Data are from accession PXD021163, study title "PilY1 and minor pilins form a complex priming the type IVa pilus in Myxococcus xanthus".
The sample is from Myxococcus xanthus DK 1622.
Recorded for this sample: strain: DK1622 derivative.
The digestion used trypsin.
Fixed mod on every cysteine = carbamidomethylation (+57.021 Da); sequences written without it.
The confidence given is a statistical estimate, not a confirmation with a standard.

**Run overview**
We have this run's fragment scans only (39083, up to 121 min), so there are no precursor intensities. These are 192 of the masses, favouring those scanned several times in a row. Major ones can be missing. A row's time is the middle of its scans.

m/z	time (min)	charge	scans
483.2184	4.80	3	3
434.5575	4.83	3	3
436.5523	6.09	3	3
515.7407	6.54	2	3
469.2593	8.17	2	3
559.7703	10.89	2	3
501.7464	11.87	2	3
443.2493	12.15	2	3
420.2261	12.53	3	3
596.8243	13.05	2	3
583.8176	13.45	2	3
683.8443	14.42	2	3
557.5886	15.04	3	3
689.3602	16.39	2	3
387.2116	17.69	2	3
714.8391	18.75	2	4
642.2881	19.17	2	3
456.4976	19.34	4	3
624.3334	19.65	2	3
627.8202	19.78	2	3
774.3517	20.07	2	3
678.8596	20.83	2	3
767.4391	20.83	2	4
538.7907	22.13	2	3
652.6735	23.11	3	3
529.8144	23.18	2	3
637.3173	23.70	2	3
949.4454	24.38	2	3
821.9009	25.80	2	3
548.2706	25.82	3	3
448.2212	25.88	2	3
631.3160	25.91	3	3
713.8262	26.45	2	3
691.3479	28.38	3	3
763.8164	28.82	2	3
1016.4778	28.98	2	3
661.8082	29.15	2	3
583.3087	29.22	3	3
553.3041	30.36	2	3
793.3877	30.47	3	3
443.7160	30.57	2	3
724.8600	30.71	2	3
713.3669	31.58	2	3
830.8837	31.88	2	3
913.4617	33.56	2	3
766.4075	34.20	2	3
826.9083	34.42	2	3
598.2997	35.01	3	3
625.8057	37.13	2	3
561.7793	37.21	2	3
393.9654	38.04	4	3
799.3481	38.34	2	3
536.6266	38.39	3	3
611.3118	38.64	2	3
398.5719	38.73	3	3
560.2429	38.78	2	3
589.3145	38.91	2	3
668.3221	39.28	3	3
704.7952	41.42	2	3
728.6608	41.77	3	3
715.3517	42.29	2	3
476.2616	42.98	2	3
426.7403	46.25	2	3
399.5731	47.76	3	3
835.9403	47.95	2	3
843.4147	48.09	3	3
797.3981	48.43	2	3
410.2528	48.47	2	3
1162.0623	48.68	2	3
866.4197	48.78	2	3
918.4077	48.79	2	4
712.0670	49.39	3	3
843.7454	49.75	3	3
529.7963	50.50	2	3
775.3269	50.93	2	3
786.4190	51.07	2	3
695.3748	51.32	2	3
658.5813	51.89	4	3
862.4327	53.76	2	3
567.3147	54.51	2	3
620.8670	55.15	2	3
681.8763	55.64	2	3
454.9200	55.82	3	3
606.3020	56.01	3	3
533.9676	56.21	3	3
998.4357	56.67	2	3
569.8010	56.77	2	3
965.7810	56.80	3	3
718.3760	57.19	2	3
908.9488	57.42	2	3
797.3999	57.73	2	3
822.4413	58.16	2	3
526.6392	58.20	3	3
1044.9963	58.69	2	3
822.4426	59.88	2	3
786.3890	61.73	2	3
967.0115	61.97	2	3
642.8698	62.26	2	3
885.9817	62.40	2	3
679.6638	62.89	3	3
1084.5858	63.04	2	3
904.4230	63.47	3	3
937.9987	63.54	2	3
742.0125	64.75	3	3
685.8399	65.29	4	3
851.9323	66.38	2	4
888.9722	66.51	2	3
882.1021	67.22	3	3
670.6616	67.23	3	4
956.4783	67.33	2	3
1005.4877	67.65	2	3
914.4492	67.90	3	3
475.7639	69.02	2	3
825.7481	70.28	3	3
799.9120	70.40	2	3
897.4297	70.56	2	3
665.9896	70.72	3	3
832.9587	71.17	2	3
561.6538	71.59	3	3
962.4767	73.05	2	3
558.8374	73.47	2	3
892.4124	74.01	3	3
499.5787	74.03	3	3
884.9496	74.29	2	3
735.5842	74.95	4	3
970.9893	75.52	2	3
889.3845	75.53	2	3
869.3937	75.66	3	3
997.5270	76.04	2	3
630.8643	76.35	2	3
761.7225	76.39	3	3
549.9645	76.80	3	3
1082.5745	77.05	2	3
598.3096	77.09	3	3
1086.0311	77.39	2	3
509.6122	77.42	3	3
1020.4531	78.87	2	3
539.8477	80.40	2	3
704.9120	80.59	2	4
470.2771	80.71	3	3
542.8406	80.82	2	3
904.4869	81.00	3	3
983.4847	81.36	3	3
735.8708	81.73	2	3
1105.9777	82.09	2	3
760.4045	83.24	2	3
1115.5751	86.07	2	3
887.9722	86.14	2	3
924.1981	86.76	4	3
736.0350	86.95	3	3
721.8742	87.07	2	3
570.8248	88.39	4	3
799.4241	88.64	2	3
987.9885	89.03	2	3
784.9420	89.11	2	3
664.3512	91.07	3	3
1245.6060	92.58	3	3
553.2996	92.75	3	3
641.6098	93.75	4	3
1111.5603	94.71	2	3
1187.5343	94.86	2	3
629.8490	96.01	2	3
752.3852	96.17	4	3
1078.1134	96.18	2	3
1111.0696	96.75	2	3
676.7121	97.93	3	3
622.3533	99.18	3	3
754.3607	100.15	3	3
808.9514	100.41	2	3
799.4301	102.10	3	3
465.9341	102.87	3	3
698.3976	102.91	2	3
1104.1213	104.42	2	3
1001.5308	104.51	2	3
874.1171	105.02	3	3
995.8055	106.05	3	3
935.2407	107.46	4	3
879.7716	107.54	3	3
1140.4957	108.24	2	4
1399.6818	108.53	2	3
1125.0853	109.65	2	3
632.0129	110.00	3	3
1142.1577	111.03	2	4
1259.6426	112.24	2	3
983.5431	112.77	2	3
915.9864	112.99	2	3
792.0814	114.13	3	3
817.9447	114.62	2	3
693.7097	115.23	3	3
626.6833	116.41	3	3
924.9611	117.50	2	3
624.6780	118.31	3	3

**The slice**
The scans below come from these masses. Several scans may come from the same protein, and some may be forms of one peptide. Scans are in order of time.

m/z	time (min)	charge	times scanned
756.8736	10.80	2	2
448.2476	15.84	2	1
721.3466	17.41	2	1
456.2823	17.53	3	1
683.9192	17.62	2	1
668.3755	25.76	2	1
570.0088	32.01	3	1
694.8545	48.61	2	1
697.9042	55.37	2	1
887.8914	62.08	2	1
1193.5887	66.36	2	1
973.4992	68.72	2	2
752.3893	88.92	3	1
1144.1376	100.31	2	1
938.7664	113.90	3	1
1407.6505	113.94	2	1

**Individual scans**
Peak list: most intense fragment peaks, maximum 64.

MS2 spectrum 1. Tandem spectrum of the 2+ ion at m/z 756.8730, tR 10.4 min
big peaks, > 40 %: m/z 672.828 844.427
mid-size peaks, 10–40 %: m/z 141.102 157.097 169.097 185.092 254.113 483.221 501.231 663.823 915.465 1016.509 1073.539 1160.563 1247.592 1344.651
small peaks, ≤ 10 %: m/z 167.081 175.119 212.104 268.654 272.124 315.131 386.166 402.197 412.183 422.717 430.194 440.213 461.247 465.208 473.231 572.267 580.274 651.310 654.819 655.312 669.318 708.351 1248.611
Peptide: PAPSSGTAPSAQGGTAR
Certainty: confident
Peaks accounted for:
- y9, 844.427
- y15(2+), 672.828
- y10, 915.465
- b2, 169.097
- a2, 141.102
- y12, 1073.539
- y15, 1344.651
- y15-H2O(2+), 663.823
- int(PSSGTA), 501.231
- y14, 1247.592
- y13, 1160.563
- int(PS), 185.092
- int(PSS-H2O), 254.113
- y11, 1016.509
- int(PS-CO), 157.097
- b8-H2O, 651.310
- y1, 175.119
- y5, 461.247
- b5, 440.213
- int(PSS), 272.124
- int(PSSGT), 430.194
- y9(2+), 422.717
- b8, 669.318
- y16(2+), 708.351
- y13-NH3(2+), 572.267
- int(PS-H2O), 167.081
- b7-H2O, 580.274

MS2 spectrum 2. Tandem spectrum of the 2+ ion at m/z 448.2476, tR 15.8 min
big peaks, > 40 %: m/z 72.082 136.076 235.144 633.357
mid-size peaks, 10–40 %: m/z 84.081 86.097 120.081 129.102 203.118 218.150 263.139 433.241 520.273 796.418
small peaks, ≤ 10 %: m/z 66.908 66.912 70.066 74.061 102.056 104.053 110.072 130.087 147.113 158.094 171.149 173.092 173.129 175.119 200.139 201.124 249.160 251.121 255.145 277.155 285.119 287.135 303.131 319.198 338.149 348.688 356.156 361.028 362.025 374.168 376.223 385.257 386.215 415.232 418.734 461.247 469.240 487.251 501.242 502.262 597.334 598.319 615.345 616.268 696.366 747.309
Peptide: VYLSGGTAK
Certainty: confident
Peaks accounted for:
- Y immonium, 136.076
- V immonium, 72.082
- a2, 235.144
- y7, 633.357
- b5, 520.273
- b2, 263.139
- L/I immonium, 86.097
- y8, 796.418
- y1-H2O, 129.102
- y5, 433.241
- K-NH3 immonium, 84.081
- y2, 218.150
- y1, 147.113
- int(YL-CO), 249.160
- y7-H2O, 615.345
- y3, 319.198
- b5-H2O, 502.262
- y1-NH3, 130.087
- b3, 376.223
- y2-NH3, 201.124
- int(SGGT), 303.131
- T immonium, 74.061
- y2-H2O, 200.139
- int(YL), 277.155
- int(GGTA), 287.135
- int(TA), 173.092
- y5-H2O, 415.232

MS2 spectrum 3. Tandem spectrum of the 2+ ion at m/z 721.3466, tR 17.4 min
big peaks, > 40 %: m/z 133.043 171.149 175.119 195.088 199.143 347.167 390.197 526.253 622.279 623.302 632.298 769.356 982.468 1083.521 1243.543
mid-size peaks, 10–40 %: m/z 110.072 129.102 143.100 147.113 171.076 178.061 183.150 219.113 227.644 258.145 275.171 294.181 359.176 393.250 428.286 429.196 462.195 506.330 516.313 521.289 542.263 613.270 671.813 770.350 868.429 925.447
Peptide: VVCTGGVHAVDGDR
Certainty: confident
Peaks accounted for:
- a2, 171.149
- y3, 347.167
- y1, 175.119
- y7, 769.356
- b2, 199.143
- C(cam) immonium, 133.043
- y12, 1243.543
- y11, 1083.521
- y10, 982.468
- y12(2+), 622.279
- y6, 632.298
- y11(2+), 542.263
- y9, 925.447
- b3, 359.176
- y4, 462.195
- y8, 868.429
- y12-H2O(2+), 613.270
- H immonium, 110.072
- y13(2+), 671.813

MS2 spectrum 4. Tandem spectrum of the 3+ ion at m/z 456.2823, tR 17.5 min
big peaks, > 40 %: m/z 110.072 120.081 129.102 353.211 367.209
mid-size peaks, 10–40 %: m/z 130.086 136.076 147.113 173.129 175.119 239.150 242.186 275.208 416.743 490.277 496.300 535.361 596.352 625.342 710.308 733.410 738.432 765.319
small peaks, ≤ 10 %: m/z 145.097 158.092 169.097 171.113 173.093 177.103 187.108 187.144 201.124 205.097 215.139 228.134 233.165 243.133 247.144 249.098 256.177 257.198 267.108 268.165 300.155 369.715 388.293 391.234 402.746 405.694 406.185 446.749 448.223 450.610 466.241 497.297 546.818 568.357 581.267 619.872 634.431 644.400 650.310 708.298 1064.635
Peptide: VRPVSGHVFLKK
Certainty: confident
Peaks accounted for:
- y1-H2O, 129.102
- H immonium, 110.072
- b7(2+), 367.209
- b2-NH3(2+), 120.081
- y1-NH3, 130.086
- y1, 147.113
- b6, 596.352
- b8(2+), 416.743
- b7, 733.410
- b9(2+), 490.277
- y4, 535.361
- b2-NH3, 239.150
- y2, 275.208
- int(LK), 242.186
- y5, 634.431
- int(VF), 247.144
- a6, 568.357
- b2, 256.177
- prec-NH3(3+), 450.610
- y3, 388.293
- b10(2+), 546.818
- y2-H2O, 257.198
- int(VS-H2O), 169.097
- int(VS), 187.108

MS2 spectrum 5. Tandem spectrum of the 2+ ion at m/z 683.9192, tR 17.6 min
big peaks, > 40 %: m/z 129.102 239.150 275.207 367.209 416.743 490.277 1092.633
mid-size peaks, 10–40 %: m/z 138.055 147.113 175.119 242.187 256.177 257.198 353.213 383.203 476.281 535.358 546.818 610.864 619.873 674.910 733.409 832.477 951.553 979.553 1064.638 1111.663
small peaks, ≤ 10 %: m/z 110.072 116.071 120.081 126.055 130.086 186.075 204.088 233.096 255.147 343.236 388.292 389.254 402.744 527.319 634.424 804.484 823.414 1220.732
Same neutral mass as scan 4, at another charge and at about the same time. Shared peaks include scan 4's b8(2+), b9(2+), b10(2+), y1, y2, y3, y4 and y5.
Peptide: VRPVSGHVFLKK
Certainty: confident
Peaks accounted for:
- y1-H2O, 129.102
- b8(2+), 416.743
- b9(2+), 490.277
- b7(2+), 367.209
- y2, 275.207
- b2-NH3, 239.150
- b10, 1092.633
- b9, 979.553
- b2, 256.177
- y1, 147.113
- b8, 832.477
- int(LK), 242.187
- b7, 733.409
- b10(2+), 546.818
- y10, 1111.663
- b11(2+), 610.864
- a10, 1064.638
- a9, 951.553
- prec-H2O(2+), 674.910
- y2-H2O, 257.198
- y4, 535.358
- y1-NH3, 130.086
- a8, 804.484
- y3, 388.292
- b11, 1220.732
- y5, 634.424
- H immonium, 110.072
- int(FLK), 389.254
- F immonium, 120.081

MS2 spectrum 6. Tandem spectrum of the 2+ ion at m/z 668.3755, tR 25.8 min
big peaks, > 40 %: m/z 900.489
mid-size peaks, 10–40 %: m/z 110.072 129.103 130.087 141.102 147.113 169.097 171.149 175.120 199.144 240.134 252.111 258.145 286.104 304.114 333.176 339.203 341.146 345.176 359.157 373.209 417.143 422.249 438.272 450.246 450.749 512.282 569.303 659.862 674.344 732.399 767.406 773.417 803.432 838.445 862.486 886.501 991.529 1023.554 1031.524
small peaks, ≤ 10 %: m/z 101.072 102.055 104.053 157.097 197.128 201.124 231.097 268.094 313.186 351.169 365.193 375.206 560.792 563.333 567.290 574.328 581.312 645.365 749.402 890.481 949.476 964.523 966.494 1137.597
Peptide: VVNHLVNNIGEK
Certainty: confident
Peaks accounted for:
- y1, 147.113
- a2, 171.149
- y10(2+), 569.303
- y7, 773.417
- y3, 333.176
- y8, 886.501
- y1-H2O, 129.103
- H immonium, 110.072
- y9(2+), 512.282
- y2-H2O, 258.145
- prec-NH3(2+), 659.862
- b4, 450.246
- y6, 674.344
- a4, 422.249
- b2, 199.144
- y1-NH3, 130.087
- y9, 1023.554
- a8, 862.486
- b5, 563.333
- y10, 1137.597
- b6-NH3, 645.365
- y10-NH3(2+), 560.792
- int(NHL), 365.193
- b8, 890.481
- E immonium, 102.055
- b3, 313.186

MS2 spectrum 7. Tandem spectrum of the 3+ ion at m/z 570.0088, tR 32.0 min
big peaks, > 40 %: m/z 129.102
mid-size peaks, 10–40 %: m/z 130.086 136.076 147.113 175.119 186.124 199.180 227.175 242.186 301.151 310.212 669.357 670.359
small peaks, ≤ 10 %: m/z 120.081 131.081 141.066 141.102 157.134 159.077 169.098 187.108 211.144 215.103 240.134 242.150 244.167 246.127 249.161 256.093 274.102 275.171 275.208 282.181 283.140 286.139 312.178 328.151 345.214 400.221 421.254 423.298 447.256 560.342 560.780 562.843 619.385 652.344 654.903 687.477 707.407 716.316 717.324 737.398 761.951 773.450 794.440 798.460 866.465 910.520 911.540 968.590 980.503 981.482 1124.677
Peptide: GKDVAIGVSGHSVIIKK
Certainty: confident
Peaks accounted for:
- y1-H2O, 129.102
- y1, 147.113
- b2, 186.124
- y1-NH3, 130.086
- b3, 301.151
- int(DVA), 286.139
- y11, 1124.677
- y9, 968.590
- b2-NH3, 169.098
- y11(2+), 562.843
- y2, 275.208
- y13(2+), 654.903
- b4, 400.221
- b7-H2O(2+), 312.178
- y6, 687.477
- b3-H2O, 283.140
- y12(2+), 619.385
- y15(2+), 761.951
- int(AIG), 242.150
- b10-H2O, 866.465

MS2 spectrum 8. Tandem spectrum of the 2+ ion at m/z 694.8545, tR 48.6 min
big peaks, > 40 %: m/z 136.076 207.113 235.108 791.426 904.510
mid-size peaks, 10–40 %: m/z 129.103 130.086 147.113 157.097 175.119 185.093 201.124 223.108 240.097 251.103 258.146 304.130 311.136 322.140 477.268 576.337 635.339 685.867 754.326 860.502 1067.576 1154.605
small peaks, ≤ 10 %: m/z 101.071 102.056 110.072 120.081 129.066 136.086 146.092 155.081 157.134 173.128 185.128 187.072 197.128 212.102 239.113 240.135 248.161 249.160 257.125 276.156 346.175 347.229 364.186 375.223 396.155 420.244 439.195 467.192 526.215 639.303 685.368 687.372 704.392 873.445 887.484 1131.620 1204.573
Peptide: AYSYLSQVGSSVK
Certainty: confident
Peaks accounted for:
- Y immonium, 136.076
- a2, 207.113
- y8, 791.426
- b2, 235.108
- y9, 904.510
- y11, 1154.605
- int(YS-CO), 223.108
- y1-H2O, 129.103
- y1, 147.113
- b3, 322.140
- y5, 477.268
- int(YS), 251.103
- b3-H2O, 304.130
- y6, 576.337
- y10, 1067.576
- int(VG), 157.097
- int(LS), 201.124
- y1-NH3, 130.086
- Q immonium, 101.071
- y4, 420.244
- int(SYL), 364.186
- y9-NH3, 887.484
- y7, 704.392
- int(LS-CO), 173.128
- b4-H2O, 467.192
- y7-NH3, 687.372
- int(SYL-H2O), 346.175

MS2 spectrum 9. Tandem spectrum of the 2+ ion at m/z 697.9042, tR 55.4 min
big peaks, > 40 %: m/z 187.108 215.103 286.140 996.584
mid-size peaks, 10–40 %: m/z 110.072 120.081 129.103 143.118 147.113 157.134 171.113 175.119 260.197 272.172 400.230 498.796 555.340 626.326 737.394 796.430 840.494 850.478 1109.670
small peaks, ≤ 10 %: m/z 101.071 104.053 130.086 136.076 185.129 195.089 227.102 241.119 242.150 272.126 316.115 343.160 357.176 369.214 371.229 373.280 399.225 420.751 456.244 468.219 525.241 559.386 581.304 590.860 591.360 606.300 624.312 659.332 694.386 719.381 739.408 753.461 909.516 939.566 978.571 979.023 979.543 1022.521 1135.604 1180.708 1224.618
Peptide: DVAIGVSGHSVIIK
Certainty: confident
Peaks accounted for:
- b3, 286.140
- b2, 215.103
- y10, 996.584
- a2, 187.108
- y8, 840.494
- y1, 147.113
- H immonium, 110.072
- int(VA), 171.113
- int(AI-CO), 157.134
- y1-H2O, 129.103
- y2, 260.197
- int(VA-CO), 143.118
- y10(2+), 498.796
- y11(2+), 555.340
- y11, 1109.670
- y1-NH3, 130.086
- int(AIG), 242.150
- b5, 456.244
- y9, 939.566
- y7, 753.461
- y12, 1180.708
- int(AI), 185.129
- int(GH), 195.089
- y12(2+) isotope, 591.360
- a4, 371.229
- y12(2+), 590.860
- b12, 1135.604
- y3, 373.280
- b4, 399.225
- y5, 559.386
- y10-H2O, 978.571
- y8(2+), 420.751
- b11, 1022.521

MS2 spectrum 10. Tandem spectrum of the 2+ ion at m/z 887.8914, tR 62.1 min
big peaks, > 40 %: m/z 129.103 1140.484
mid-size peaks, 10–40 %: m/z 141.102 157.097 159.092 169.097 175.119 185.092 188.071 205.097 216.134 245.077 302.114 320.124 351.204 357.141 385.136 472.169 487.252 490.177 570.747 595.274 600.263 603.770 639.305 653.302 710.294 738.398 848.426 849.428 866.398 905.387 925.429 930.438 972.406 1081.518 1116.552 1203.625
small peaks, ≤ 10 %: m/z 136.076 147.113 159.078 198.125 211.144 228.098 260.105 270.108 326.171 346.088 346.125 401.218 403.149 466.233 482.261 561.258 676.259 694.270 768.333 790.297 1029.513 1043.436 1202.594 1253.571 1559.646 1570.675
Peptide: SKPGDDPLDGVSGTEDW
Certainty: probable
Peaks accounted for:
- int(PGDD), 385.136
- y2, 320.124
- W immonium, 159.092
- b11, 1081.518
- b2, 216.134
- y1, 205.097
- b9, 925.429
- b6, 600.263
- int(PGDDPL), 595.274
- y2-H2O, 302.114
- y15, 1559.646
- int(TED), 346.125
- int(GTED), 403.149
- b2-H2O, 198.125
- int(DPL), 326.171
- int(PLDGV), 482.261
- int(PGD), 270.108
- b16, 1570.675
- y6-H2O, 676.259
- y6, 694.270

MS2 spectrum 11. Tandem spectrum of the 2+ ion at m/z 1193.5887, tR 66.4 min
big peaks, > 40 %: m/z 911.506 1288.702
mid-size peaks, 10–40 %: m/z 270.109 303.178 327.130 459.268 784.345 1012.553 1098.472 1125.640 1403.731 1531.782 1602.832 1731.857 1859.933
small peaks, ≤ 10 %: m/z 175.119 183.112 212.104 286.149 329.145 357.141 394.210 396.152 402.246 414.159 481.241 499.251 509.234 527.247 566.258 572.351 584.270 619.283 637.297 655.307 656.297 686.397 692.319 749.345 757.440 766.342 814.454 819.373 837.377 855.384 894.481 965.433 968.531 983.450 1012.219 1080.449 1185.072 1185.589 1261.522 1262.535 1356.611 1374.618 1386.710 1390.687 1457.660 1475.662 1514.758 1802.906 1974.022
Peptide: GPGDSLGAEAQN(+0.98)YLTPGANLGVGAR
Certainty: confident
Peaks accounted for:
- y10, 911.506
- y13, 1288.702
- y14, 1403.731
- y11, 1012.553
- y12, 1125.640
- y16, 1602.832
- b4, 327.130
- y19, 1859.933
- y15, 1531.782
- int(PGD), 270.109
- y3, 303.178
- b12, 1098.472
- y17, 1731.857
- y5, 459.268
- b9, 784.345
- y1, 175.119
- b11, 983.450
- y7, 686.397
- b9-H2O, 766.342
- b10, 855.384
- y18, 1802.906
- a6, 499.251
- b15-H2O, 1457.660
- b6-H2O, 509.234
- b11-H2O, 965.433
- y6, 572.351
- b15, 1475.662
- b6, 527.247
- b8, 655.307
- b8-H2O, 637.297
- b10-H2O, 837.377
- b5-H2O, 396.152
- y9, 814.454
- y14-NH3, 1386.710
- y15-NH3, 1514.758
- y4, 402.246
- y10-NH3, 894.481
- b14, 1374.618
- b14-H2O, 1356.611
- prec-NH3(2+), 1185.072
- b13 isotope, 1262.535
- b13, 1261.522
- b7, 584.270
- b5, 414.159
- int(EAQ), 329.145
- b7-H2O, 566.258
- int(PGDS), 357.141
- y8, 757.440
- b12-H2O, 1080.449
- b3, 212.104
- y3-NH3, 286.149

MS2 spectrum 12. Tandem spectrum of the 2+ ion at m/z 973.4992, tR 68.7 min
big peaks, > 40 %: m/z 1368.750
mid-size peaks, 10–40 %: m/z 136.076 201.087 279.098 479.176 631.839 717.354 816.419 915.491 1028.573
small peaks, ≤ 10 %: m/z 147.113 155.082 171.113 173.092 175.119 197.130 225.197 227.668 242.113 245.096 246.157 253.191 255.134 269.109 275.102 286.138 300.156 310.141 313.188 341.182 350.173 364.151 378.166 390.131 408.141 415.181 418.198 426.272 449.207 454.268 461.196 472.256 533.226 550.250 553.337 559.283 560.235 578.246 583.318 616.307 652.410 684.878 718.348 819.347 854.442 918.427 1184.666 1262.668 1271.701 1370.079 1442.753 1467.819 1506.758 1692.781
Peptide: AEYDVPSGVLVVTGSPEAR
Certainty: confident
Peaks accounted for:
- y14, 1368.750
- b2, 201.087
- b4, 479.176
- y8, 816.419
- y10, 1028.573
- y7, 717.354
- y9, 915.491
- Y immonium, 136.076
- int(YD), 279.098
- int(VPSG), 341.182
- int(PSGVL), 454.268
- a5, 550.250
- y6, 616.307
- b5, 578.246
- a2, 173.092
- y13, 1271.701
- int(PSGVLV), 553.337
- y14(2+), 684.878
- b3, 364.151
- y2, 246.157
- y1, 175.119
- int(YDV), 378.166
- y4, 472.256
- y12, 1184.666
- y5, 559.283
- int(EYD), 408.141
- int(EYD-H2O), 390.131
- y15, 1467.819
- b9, 918.427
- b8, 819.347
- b5-H2O, 560.235
- int(PSG), 242.113
- int(VP), 197.130

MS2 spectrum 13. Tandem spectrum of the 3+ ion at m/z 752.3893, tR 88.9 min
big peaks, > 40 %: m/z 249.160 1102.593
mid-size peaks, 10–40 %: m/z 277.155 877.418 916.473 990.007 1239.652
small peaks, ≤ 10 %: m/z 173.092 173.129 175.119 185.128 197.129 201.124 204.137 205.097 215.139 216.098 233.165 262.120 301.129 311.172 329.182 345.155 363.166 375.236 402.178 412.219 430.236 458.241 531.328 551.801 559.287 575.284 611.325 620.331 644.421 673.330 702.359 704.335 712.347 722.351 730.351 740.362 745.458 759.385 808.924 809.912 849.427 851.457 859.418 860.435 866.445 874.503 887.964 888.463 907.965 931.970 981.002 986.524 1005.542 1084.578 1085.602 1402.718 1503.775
Peptide: YIFGGTLTYHPMETLGVSLR
Certainty: confident
Peaks accounted for:
- a2, 249.160
- y10, 1102.593
- y18(2+), 990.007
- b2, 277.155
- y11, 1239.652
- y17(2+), 916.473
- y12, 1402.718
- y1, 175.119
- y11(2+), 620.331
- y11-H2O(2+), 611.325
- y16(2+) isotope, 888.463
- y13, 1503.775
- y7, 745.458
- y5, 531.328
- int(FG), 205.097
- int(YH), 301.129
- y18-H2O(2+), 981.002
- y9, 1005.542
- y16(2+), 887.964
- y3, 375.236
- int(TYH), 402.178
- y14(2+), 808.924
- y8, 874.503
- b17-H2O(2+), 931.970
- y10(2+), 551.801
- int(TL), 215.139
- int(GGT), 216.098
- y17-NH3(2+), 907.965
- int(FGG), 262.120
- int(TL-H2O), 197.129
- int(FGGT), 363.166
- int(SL), 201.124
- int(GGTL), 329.182
- y10-H2O, 1084.578
- int(SL-CO), 173.129

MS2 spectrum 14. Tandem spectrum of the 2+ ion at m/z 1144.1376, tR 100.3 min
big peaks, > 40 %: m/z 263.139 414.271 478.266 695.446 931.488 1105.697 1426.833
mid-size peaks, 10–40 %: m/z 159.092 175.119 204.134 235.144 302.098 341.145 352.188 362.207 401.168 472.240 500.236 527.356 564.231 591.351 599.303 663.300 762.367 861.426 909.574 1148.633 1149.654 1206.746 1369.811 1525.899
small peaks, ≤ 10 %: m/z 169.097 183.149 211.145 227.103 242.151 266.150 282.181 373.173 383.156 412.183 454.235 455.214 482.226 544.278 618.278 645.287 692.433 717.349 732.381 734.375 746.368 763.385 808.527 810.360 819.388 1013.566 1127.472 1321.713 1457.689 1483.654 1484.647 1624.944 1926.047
Peptide: VYVDGEVVGYTPVTLPALPIGK
Certainty: confident
Peaks accounted for:
- y7, 695.446
- y4, 414.271
- y14, 1426.833
- y11, 1105.697
- b2, 263.139
- int(VDGE), 401.168
- y12, 1206.746
- b6, 663.300
- y15, 1525.899
- b7, 762.367
- int(DGE), 302.098
- y2, 204.134
- a2, 235.144
- y13, 1369.811
- b3, 362.207
- y5, 527.356
- y9, 909.574
- int(PA), 169.097
- a7, 734.375
- y19, 1926.047
- y8, 808.527
- b6-H2O, 645.287
- int(LP-CO), 183.149
- int(LPA), 282.181
- int(LP), 211.145

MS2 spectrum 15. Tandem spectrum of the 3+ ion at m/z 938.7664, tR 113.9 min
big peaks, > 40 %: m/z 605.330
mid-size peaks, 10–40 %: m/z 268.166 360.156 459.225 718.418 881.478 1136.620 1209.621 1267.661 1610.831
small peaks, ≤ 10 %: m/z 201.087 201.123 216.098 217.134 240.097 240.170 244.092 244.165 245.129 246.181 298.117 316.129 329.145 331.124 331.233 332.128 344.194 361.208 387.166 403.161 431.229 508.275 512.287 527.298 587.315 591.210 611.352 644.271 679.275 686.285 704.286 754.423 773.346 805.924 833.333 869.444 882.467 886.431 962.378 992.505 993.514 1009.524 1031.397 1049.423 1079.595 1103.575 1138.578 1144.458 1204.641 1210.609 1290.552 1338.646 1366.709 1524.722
Peptide: MSQDELEESIQWEAEQYIPFDVK
Certainty: confident
Peaks accounted for:
- y5, 605.330
- int(PFD), 360.156
- y6, 718.418
- y7, 881.478
- int(PFDV), 459.225
- y10, 1209.621
- y3, 361.208
- b6, 704.286
- b8, 962.378
- y2, 246.181
- int(PF), 245.129
- y9, 1138.578
- int(EA), 201.087
- y8, 1009.524
- int(WE), 316.129
- b7, 833.333
- b9-H2O, 1031.397
- y12, 1524.722
- b9, 1049.423
- int(PF-CO), 217.134
- b6-H2O, 686.285
- b5, 591.210
- y8-NH3 isotope, 993.514
- y8-NH3, 992.505
- int(QD), 244.092
- int(WEA), 387.166
- y11, 1338.646
- int(AEQ), 329.145
- int(SI), 201.123
- int(SQ), 216.098
- y5-H2O, 587.315
- int(SQD), 331.124
- b11, 1290.552
- int(WE-H2O), 298.117
- y4, 508.275

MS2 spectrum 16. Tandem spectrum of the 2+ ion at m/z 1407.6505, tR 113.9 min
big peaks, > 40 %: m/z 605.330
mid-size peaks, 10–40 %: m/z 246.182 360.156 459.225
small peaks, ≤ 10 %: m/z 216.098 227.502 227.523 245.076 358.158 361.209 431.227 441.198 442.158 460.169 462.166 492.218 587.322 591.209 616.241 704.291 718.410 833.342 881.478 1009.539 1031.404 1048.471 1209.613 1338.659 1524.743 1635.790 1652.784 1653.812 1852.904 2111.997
Same neutral mass as scan 15, at another charge and at about the same time. Shared peaks include scan 15's y3, y5, y6, y7, y8, y10, y11 and y12.
Peptide: MSQDELEESIQWEAEQYIPFDVK
Certainty: confident
Peaks accounted for:
- y5, 605.330
- int(PFD), 360.156
- y2, 246.182
- int(PFDV), 459.225
- y12, 1524.743
- y6, 718.410
- b9-H2O, 1031.404
- y3, 361.209
- y10, 1209.613
- y11, 1338.659
- y13, 1652.784
- y15, 1852.904
- y7, 881.478
- b7, 833.342
- y8, 1009.539
- b6, 704.291
- int(SQDE), 460.169
- y13-NH3, 1635.790
- y5-H2O, 587.322
- int(DE), 245.076
- b4, 462.166
- b5, 591.209
- int(SQ), 216.098

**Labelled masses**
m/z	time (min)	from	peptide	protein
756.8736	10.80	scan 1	PAPSSGTAPSAQGGTAR	Organic solvent tolerance-like N-terminal domain-containing protein (Q1DDF3)
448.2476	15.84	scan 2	VYLSGGTAK	pilM
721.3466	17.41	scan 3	VVCTGGVHAVDGDR	Organic solvent tolerance-like N-terminal domain-containing protein (Q1DDF3)
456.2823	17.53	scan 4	VRPVSGHVFLKK	Outer membrane beta-barrel domain-containing protein (Q1D9B4)
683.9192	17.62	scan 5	VRPVSGHVFLKK	Outer membrane beta-barrel domain-containing protein (Q1D9B4)
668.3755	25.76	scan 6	VVNHLVNNIGEK	PEGA domain-containing protein (Q1D9H2)
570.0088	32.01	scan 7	GKDVAIGVSGHSVIIKK	pilM
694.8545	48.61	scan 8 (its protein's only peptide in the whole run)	AYSYLSQVGSSVK	rnhA (rests on one peptide)
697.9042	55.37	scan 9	DVAIGVSGHSVIIK	pilM
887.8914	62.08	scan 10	SKPGDDPLDGVSGTEDW	PEGA domain-containing protein (Q1D9H2)
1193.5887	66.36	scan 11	GPGDSLGAEAQN(+0.98)YLTPGANLGVGAR	Outer membrane beta-barrel domain-containing protein (Q1D9B4)
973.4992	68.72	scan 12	AEYDVPSGVLVVTGSPEAR	Organic solvent tolerance-like N-terminal domain-containing protein (Q1DDF3)
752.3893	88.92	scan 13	YIFGGTLTYHPMETLGVSLR	Outer membrane beta-barrel domain-containing protein (Q1D9B4)
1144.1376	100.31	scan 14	VYVDGEVVGYTPVTLPALPIGK	PEGA domain-containing protein (Q1D9H2)
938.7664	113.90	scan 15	MSQDELEESIQWEAEQYIPFDVK	pilM
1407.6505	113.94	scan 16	MSQDELEESIQWEAEQYIPFDVK	pilM

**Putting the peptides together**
- Scans 1, 3 and 12: 3 peptides of Organic solvent tolerance-like N-terminal domain-containing protein (MXAN_1059, Q1DDF3). These scans cover residues 104-117, 124-142 and 192-208 of its 208 residues.
- Scans 2, 7, 9, 15 and 16: 4 peptides of Type IV pilus biogenesis protein PilM (pilM, Q1D0B0). These scans cover residues 109-125, 131-153 and 327-335 of its 395 residues.
- Scans 4, 5, 11 and 13: 3 peptides of Outer membrane beta-barrel domain-containing protein (MXAN_2540, Q1D9B4). These scans cover residues 47-58, 79-98 and 184-208 of its 256 residues.
- Scans 6, 10 and 14: 3 peptides of PEGA domain-containing protein (MXAN_2481, Q1D9H2). These scans cover residues 258-279, 400-411 and 444-460 of its 460 residues.